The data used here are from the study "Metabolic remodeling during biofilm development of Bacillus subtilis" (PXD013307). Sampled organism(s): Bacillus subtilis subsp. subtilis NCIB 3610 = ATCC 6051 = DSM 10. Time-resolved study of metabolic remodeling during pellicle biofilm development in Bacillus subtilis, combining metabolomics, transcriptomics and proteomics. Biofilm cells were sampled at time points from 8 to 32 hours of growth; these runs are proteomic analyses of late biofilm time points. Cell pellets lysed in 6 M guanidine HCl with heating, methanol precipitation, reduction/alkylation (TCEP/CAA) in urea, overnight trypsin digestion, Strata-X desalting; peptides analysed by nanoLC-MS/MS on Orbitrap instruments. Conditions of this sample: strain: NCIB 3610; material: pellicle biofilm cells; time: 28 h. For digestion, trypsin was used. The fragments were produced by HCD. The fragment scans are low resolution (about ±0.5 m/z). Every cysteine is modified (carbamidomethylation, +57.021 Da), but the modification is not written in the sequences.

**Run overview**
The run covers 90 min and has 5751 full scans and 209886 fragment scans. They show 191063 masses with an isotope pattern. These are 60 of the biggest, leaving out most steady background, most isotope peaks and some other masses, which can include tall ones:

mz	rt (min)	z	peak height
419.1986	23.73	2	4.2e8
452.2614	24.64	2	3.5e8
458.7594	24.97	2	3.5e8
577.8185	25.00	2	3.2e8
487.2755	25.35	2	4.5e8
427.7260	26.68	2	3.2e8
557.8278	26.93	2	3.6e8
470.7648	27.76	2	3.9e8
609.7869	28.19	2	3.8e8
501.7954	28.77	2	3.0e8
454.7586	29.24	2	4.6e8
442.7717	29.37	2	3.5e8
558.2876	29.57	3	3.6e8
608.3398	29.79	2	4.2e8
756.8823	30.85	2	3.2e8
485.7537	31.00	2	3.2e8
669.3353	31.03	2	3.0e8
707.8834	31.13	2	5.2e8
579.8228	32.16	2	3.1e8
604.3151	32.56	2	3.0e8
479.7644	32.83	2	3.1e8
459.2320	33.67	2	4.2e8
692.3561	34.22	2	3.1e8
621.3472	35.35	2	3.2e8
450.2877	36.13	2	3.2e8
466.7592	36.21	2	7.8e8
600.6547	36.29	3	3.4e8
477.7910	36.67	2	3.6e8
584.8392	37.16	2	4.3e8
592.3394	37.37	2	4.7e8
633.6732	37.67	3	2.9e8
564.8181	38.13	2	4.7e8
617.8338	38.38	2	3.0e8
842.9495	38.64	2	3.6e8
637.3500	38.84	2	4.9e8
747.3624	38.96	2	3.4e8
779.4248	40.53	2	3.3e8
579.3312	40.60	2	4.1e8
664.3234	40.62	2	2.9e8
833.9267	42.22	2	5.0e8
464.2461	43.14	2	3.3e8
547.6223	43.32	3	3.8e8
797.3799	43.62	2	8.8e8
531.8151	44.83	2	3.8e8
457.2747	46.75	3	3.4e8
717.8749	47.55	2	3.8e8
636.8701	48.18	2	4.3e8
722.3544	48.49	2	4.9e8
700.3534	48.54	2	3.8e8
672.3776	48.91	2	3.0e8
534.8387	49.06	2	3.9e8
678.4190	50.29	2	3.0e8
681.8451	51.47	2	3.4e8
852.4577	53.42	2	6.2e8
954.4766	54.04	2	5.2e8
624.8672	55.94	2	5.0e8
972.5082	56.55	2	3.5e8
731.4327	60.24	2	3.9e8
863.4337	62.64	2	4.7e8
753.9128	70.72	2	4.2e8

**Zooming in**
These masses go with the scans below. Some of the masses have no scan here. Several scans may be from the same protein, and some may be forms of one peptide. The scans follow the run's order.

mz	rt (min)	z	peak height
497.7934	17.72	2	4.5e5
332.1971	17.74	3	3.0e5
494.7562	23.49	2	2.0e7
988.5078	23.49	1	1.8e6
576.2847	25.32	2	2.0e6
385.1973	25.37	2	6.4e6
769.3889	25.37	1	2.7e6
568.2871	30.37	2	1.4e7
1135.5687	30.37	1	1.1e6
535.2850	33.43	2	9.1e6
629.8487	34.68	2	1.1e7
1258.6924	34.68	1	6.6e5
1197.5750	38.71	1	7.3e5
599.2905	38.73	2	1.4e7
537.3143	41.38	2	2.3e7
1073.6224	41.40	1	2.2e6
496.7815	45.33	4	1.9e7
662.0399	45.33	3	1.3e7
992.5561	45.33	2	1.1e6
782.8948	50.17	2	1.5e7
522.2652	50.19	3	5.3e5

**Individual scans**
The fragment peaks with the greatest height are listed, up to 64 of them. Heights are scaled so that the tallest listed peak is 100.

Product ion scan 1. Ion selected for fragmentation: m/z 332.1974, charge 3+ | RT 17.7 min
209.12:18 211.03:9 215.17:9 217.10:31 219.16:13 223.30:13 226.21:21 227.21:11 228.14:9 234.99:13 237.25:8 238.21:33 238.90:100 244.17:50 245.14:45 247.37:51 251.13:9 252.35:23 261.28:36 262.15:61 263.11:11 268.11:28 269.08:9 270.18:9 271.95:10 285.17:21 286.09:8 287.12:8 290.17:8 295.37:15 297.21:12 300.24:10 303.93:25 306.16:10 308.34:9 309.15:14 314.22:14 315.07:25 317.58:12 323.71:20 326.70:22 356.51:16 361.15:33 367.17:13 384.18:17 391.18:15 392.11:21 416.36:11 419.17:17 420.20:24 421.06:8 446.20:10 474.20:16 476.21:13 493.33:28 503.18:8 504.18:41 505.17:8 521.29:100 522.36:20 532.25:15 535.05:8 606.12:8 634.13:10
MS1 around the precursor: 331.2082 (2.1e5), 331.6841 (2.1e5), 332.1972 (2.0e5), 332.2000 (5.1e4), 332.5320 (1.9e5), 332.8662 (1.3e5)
Call: QRVHIVDK
Reliability: 0.95
Other candidates: -
Source protein: UDP-glucose 6-dehydrogenase TuaD (tuaD, O32271)
Fragment ions: 261.28 -> b4^2 | 262.15 -> y2 | 268.11 -> b2-NH3 | 285.17 -> b2 | 306.16 -> y5^2 | 361.15 -> y3 | 367.17 -> b3-NH3 or b6^2 | 384.18 -> b3 | 474.20 -> y4 | 521.29 -> b4 | 522.36 -> b4 isotope

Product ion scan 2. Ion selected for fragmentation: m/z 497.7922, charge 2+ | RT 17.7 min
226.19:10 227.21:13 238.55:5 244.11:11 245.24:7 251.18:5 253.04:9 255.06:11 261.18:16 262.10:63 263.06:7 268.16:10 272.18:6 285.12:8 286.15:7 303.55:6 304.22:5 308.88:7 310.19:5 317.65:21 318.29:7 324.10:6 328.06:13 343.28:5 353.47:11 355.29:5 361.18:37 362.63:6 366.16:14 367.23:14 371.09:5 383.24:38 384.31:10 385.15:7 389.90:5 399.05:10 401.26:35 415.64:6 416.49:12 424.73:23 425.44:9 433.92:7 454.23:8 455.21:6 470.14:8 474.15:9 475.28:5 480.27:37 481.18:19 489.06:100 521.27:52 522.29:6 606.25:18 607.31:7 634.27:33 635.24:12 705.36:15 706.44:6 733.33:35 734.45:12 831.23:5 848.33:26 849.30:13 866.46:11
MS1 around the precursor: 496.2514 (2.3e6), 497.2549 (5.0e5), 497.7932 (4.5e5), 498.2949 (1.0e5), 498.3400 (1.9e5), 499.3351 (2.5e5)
Same neutral mass as scan 1, in a different charge state and at about the same time. Recurring here: scan 1's b2, b4, b4^2, y2, y3 and y4.
Call: QRVHIVDK
Reliability: 0.99
Other candidates: -
Source protein: UDP-glucose 6-dehydrogenase TuaD (tuaD, O32271)
Fragment ions: 244.11 -> y2-H2O | 261.18 -> b4^2 | 262.10 -> y2 | 268.16 -> b2-NH3 | 285.12 -> b2 | 317.65 -> b5^2 | 361.18 -> y3 | 366.16 -> b3-H2O | 424.73 -> b7^2 or y7-H2O^2 | 474.15 -> y4 | 489.06 -> precursor-H2O^2 | 521.27 -> b4 | 522.29 -> b4 isotope | 634.27 -> b5 | 635.24 -> b5 isotope | 705.36 -> a6 | 733.33 -> b6 | 734.45 -> b6 isotope | 848.33 -> b7 | 849.30 -> b7 isotope | 866.46 -> y7

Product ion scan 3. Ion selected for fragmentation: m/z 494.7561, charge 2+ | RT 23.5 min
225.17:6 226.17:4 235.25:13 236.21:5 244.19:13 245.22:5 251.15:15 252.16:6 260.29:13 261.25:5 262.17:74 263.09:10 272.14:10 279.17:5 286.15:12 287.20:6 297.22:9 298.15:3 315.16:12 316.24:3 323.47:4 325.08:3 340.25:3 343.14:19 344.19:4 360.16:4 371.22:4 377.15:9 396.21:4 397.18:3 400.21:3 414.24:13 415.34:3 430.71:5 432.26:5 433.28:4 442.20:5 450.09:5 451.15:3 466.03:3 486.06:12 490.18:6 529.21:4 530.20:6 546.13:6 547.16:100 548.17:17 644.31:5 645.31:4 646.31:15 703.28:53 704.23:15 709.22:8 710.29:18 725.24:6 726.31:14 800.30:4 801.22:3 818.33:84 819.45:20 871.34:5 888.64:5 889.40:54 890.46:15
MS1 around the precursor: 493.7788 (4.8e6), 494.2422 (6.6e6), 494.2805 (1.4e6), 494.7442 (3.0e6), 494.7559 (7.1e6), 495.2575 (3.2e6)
Call: VADGVGLDSR
Reliability: 0.99
Other candidates: -
Source protein: UDP-glucose 6-dehydrogenase TuaD (tuaD, O32271)
Fragment ions: 244.19 -> y2-H2O | 262.17 -> y2 | 286.15 -> b3 | 315.16 -> a4 | 325.08 -> b4-H2O | 343.14 -> b4 | 360.16 -> y3-NH3 | 377.15 -> y3 | 414.24 -> a5 | 442.20 -> b5 | 490.18 -> y4 | 529.21 -> y5-H2O | 530.20 -> y5-NH3 | 547.16 -> y5 | 548.17 -> y5 isotope | 646.31 -> y6 | 703.28 -> y7 | 704.23 -> y7 isotope | 800.30 -> y8-H2O | 818.33 -> y8 | 819.45 -> y8 isotope | 871.34 -> y9-H2O | 889.40 -> y9 | 890.46 -> y9 isotope

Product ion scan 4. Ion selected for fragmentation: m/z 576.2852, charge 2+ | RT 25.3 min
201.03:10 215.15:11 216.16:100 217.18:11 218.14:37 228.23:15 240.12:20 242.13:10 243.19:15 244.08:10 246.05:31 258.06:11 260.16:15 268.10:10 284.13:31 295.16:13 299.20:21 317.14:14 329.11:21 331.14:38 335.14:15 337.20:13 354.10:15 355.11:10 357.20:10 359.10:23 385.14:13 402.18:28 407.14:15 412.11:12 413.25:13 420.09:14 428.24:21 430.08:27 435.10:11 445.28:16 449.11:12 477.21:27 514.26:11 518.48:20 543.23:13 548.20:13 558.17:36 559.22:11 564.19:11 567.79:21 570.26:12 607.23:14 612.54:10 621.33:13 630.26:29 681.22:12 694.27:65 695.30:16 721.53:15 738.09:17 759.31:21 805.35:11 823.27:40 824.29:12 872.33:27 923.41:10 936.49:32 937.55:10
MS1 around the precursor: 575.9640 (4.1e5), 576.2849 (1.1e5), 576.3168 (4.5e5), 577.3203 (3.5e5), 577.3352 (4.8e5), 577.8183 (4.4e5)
Call: TNLESAEM[+15.9949]IK
Reliability: 0.99
Other candidates: -
Source protein: UDP-glucose 6-dehydrogenase TuaD (tuaD, O32271)
Fragment ions: 216.16 -> b2 | 242.13 -> y2-H2O | 260.16 -> y2 | 329.11 -> b3 | 407.14 -> y3 | 430.08 -> a4 | 607.23 -> y5 | 694.27 -> y6 | 695.30 -> y6 isotope | 823.27 -> y7 | 824.29 -> y7 isotope | 936.49 -> y8 | 937.55 -> y8 isotope

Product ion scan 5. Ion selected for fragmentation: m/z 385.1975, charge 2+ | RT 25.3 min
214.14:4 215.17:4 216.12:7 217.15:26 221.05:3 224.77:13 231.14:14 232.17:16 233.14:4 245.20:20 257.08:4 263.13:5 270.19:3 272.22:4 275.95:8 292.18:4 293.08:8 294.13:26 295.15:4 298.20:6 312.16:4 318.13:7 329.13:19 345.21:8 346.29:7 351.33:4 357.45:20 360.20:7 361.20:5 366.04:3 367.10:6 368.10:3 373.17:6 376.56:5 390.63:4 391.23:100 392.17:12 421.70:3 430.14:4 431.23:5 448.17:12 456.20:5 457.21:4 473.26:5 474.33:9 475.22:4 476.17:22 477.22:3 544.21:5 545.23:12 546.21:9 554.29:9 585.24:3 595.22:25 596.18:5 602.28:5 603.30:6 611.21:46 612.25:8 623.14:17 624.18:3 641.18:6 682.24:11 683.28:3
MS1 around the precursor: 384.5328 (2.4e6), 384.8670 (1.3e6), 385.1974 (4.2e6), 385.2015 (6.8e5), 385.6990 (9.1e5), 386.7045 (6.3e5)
Call: SAGYPFK
Reliability: 0.99
Other candidates: -
Source protein: UDP-glucose 6-dehydrogenase TuaD (tuaD, O32271)
Fragment ions: 216.12 -> b3 | 294.13 -> y2 | 373.17 -> y3-H2O | 391.23 -> y3 | 392.17 -> y3 isotope | 448.17 -> a5 | 476.17 -> b5 | 477.22 -> b5 isotope | 554.29 -> y4 | 595.22 -> a6 | 611.21 -> y5 | 612.25 -> y5 isotope | 623.14 -> b6 | 624.18 -> b6 isotope | 682.24 -> y6 | 683.28 -> y6 isotope

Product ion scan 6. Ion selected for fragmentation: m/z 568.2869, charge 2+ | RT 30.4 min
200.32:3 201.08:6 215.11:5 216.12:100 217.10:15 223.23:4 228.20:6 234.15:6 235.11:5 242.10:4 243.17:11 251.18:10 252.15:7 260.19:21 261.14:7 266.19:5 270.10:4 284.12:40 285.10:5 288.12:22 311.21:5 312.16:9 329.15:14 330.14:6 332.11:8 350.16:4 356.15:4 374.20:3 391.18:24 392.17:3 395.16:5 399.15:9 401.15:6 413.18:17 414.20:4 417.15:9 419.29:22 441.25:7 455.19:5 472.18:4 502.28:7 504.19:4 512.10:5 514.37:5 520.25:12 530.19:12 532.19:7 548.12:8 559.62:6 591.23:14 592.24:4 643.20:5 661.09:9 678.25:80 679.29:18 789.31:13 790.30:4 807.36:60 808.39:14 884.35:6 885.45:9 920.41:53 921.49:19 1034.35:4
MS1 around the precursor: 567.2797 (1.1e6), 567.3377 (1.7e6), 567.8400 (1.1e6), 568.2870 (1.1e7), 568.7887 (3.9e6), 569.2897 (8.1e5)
Against scan 4, the neutral mass is about 16.00 Da lighter. Shared peaks include that scan's b2, b3 and y2. Moved by the same mass: scan 4's y3 to 391.18, y5 to 591.23, y6 to 678.25, y7 to 807.36, y8 to 920.41.
Call: TNLESAEMIK
Reliability: 0.99
Other candidates: -
Source protein: UDP-glucose 6-dehydrogenase TuaD (tuaD, O32271)
Fragment ions: 216.12 -> b2 | 242.10 -> y2-H2O | 243.17 -> y2-NH3 | 260.19 -> y2 | 311.21 -> b3-H2O | 312.16 -> b3-NH3 | 329.15 -> b3 | 374.20 -> y3-NH3 | 391.18 -> y3 | 392.17 -> y3 isotope | 441.25 -> b4-NH3 | 502.28 -> y4-H2O | 520.25 -> y4 | 591.23 -> y5 | 592.24 -> y5 isotope | 678.25 -> y6 | 679.29 -> y6 isotope | 789.31 -> y7-H2O | 807.36 -> y7 | 808.39 -> y7 isotope | 920.41 -> y8 | 921.49 -> y8 isotope

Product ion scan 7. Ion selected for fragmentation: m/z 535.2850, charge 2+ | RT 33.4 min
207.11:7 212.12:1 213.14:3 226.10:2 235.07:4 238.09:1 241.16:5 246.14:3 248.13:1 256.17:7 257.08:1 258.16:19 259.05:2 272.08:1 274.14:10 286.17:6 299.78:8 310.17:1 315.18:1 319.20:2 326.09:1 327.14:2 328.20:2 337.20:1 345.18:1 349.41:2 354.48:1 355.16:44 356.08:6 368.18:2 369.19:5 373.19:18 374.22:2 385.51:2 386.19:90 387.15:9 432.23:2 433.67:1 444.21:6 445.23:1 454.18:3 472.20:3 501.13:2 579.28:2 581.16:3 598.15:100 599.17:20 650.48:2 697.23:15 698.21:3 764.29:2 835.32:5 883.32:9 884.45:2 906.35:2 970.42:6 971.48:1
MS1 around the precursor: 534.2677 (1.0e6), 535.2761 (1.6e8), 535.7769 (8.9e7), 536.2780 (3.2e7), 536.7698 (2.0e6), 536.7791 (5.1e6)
Call: YAANAFLATK
Reliability: 0.85
Other candidates: -
Source protein: UDP-glucose 6-dehydrogenase TuaD (tuaD, O32271)
Fragment ions: 207.11 -> a2 | 235.07 -> b2 | 835.32 -> y8

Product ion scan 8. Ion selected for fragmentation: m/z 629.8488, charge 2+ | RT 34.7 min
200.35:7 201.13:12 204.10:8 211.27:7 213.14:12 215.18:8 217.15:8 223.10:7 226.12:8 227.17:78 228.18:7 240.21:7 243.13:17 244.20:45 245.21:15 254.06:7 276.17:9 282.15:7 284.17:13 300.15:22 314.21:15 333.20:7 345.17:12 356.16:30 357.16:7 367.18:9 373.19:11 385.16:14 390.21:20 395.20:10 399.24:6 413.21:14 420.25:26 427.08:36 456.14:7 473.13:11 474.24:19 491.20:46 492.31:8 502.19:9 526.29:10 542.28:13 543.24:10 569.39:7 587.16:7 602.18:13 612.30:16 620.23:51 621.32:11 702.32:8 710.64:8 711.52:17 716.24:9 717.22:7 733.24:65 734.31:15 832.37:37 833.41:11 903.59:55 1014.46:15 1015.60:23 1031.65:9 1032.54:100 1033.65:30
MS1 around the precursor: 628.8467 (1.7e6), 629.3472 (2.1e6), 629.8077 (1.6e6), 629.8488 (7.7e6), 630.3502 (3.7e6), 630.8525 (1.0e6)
Call: LIEAVIETNEK
Reliability: 0.99
Other candidates: -
Source protein: UDP-glucose 6-dehydrogenase TuaD (tuaD, O32271)
Fragment ions: 227.17 -> b2 | 276.17 -> y2 | 356.16 -> b3 | 357.16 -> b3 isotope | 367.18 -> y6^2 | 373.19 -> y3-NH3 | 390.21 -> y3 | 399.24 -> a4 | 427.08 -> b4 | 474.24 -> y4-NH3 | 491.20 -> y4 | 492.31 -> y4 isotope | 526.29 -> b5 | 620.23 -> y5 | 733.24 -> y6 | 734.31 -> y6 isotope | 832.37 -> y7 | 833.41 -> y7 isotope | 903.59 -> y8 | 1014.46 -> y9-H2O | 1032.54 -> y9 | 1033.65 -> y9 isotope

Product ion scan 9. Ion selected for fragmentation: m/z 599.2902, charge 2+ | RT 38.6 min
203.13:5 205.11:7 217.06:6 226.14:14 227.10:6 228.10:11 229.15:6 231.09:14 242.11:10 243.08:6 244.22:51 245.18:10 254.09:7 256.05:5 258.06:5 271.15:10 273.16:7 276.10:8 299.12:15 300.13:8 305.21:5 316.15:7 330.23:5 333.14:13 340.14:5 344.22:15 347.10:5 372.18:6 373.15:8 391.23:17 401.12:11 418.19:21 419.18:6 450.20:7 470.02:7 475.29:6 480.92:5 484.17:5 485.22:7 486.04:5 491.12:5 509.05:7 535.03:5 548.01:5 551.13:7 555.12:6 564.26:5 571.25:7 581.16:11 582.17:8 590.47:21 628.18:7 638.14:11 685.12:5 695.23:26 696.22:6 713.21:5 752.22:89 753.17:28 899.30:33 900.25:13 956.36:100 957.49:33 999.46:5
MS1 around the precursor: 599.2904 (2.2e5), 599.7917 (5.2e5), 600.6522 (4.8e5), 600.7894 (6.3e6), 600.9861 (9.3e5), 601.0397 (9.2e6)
Call: AGIGFGGSCFPK
Reliability: 0.99
Other candidates: -
Source protein: UDP-glucose 6-dehydrogenase TuaD (tuaD, O32271)
Fragment ions: 226.14 -> y2-H2O | 242.11 -> b3 | 244.22 -> y2 | 271.15 -> a4 | 299.12 -> b4 | 373.15 -> y3-H2O | 391.23 -> y3 | 418.19 -> a5 | 450.20 -> y8^2 | 485.22 -> b6-H2O | 551.13 -> y4 | 590.47 -> precursor-H2O^2 | 638.14 -> y5 | 695.23 -> y6 | 696.22 -> y6 isotope | 752.22 -> y7 | 753.17 -> y7 isotope | 899.30 -> y8 | 900.25 -> y8 isotope | 956.36 -> y9 | 957.49 -> y9 isotope

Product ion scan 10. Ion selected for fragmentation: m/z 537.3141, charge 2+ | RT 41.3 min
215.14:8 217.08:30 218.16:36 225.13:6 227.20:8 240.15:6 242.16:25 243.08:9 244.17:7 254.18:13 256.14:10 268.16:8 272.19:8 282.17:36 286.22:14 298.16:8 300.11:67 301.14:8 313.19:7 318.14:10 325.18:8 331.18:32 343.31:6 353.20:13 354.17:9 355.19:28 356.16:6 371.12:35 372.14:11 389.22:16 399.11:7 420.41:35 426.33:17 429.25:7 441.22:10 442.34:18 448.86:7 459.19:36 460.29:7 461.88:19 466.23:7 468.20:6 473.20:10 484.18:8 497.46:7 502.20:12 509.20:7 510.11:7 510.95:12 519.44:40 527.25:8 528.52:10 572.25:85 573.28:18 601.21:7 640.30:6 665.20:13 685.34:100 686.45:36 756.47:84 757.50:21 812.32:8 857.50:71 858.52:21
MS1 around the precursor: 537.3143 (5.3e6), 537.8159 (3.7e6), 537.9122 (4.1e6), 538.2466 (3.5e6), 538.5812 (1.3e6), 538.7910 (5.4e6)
Call: DTTALLQIAK
Reliability: 0.99
Other candidates: -
Source protein: UDP-glucose 6-dehydrogenase TuaD (tuaD, O32271)
Fragment ions: 217.08 -> b2 | 218.16 -> y2 | 300.11 -> b3-H2O | 313.19 -> y3-H2O | 318.14 -> b3 | 331.18 -> y3 | 343.31 -> y6^2 | 371.12 -> b4-H2O | 372.14 -> b4-H2O isotope | 389.22 -> b4 | 429.25 -> y8^2 | 441.22 -> y4-H2O | 459.19 -> y4 | 460.29 -> y4 isotope | 484.18 -> b5-H2O | 502.20 -> b5 | 528.52 -> precursor-H2O^2 | 572.25 -> y5 | 573.28 -> y5 isotope | 685.34 -> y6 | 686.45 -> y6 isotope | 756.47 -> y7 | 757.50 -> y7 isotope | 857.50 -> y8 | 858.52 -> y8 isotope

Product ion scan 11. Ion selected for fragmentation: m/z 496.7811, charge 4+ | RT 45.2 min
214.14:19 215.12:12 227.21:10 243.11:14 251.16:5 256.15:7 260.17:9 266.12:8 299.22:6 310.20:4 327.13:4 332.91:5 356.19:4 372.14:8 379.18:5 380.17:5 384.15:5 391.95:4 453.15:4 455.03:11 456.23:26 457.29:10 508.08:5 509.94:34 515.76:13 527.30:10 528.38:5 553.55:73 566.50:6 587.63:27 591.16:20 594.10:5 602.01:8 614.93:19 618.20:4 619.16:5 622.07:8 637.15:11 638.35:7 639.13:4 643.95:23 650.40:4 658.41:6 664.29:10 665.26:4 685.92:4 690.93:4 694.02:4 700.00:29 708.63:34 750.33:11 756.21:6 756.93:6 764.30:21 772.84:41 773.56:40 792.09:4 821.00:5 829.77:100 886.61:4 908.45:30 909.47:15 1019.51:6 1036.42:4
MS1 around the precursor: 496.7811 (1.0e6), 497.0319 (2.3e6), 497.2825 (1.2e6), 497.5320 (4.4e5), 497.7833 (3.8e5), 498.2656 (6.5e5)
Call: AAAIIEELHQPFHAPVIK
Reliability: 0.99
Other candidates: -
Source protein: UDP-glucose 6-dehydrogenase TuaD (tuaD, O32271)
Fragment ions: 214.14 -> b3 | 243.11 -> y2-NH3 | 260.17 -> y2 | 327.13 -> b4 | 456.23 -> y4 | 457.29 -> y4 isotope | 515.76 -> y13^3 | 527.30 -> y5 | 553.55 -> y14^3 | 587.63 -> y10^2 or b11^2 | 591.16 -> y15^3 | 614.93 -> y16^3 | 643.95 -> y11^2 | 664.29 -> y6 | 665.26 -> y6 isotope | 708.63 -> y12^2 | 772.84 -> y13^2 | 829.77 -> y14^2 | 908.45 -> y8 | 909.47 -> y8 isotope | 1019.51 -> y9-NH3

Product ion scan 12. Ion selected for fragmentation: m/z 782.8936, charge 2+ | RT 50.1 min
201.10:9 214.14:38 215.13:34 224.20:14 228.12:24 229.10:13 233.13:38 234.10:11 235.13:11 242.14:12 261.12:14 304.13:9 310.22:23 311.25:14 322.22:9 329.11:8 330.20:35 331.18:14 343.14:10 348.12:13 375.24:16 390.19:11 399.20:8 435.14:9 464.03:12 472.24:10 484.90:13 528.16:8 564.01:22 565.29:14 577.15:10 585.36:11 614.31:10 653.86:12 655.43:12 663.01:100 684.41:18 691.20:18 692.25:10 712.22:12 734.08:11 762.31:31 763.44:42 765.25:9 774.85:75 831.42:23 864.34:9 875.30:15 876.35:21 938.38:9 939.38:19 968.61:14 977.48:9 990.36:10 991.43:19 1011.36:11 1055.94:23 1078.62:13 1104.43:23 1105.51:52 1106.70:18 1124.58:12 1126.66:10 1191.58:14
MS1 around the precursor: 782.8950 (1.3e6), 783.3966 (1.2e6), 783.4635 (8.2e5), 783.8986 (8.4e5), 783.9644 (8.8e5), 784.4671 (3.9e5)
Call: ISFINDIANICER
Reliability: 0.99
Other candidates: -
Source protein: UDP-glucose 6-dehydrogenase TuaD (tuaD, O32271)
Fragment ions: 201.10 -> b2 | 304.13 -> y2 | 330.20 -> b3-H2O | 348.12 -> b3 | 464.03 -> y3 | 577.15 -> y4 | 691.20 -> y5 | 692.25 -> y5 isotope | 762.31 -> y6 | 774.85 -> precursor-NH3^2 | 875.30 -> y7 | 990.36 -> y8 | 1104.43 -> y9

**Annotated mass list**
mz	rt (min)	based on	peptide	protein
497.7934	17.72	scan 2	QRVHIVDK	tuaD
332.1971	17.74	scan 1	QRVHIVDK	tuaD
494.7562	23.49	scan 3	VADGVGLDSR	tuaD
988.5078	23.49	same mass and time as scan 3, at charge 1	VADGVGLDSR	tuaD
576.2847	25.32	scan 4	TNLESAEM[+15.9949]IK	tuaD
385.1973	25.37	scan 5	SAGYPFK	tuaD
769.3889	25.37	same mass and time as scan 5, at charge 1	SAGYPFK	tuaD
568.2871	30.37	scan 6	TNLESAEMIK	tuaD
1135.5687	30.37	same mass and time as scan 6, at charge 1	TNLESAEMIK	tuaD
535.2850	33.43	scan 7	YAANAFLATK	tuaD
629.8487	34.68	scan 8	LIEAVIETNEK	tuaD
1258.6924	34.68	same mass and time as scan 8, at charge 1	LIEAVIETNEK	tuaD
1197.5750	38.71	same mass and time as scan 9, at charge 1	AGIGFGGSCFPK	tuaD
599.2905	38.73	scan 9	AGIGFGGSCFPK	tuaD
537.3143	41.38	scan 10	DTTALLQIAK	tuaD
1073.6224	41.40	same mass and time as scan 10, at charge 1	DTTALLQIAK	tuaD
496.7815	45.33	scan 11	AAAIIEELHQPFHAPVIK	tuaD
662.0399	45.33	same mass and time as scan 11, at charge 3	AAAIIEELHQPFHAPVIK	tuaD
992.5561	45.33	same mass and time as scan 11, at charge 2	AAAIIEELHQPFHAPVIK	tuaD
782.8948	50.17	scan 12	ISFINDIANICER	tuaD
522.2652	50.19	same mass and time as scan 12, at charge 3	ISFINDIANICER	tuaD

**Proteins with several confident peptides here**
- Scans 1, 2, 3, 4, 5, 6, 7, 8, 9, 10, 11 and 12: 10 peptides of UDP-glucose 6-dehydrogenase TuaD (tuaD, O32271). These scans cover residues 178-228, 236-245 and 253-300 of its 461 residues.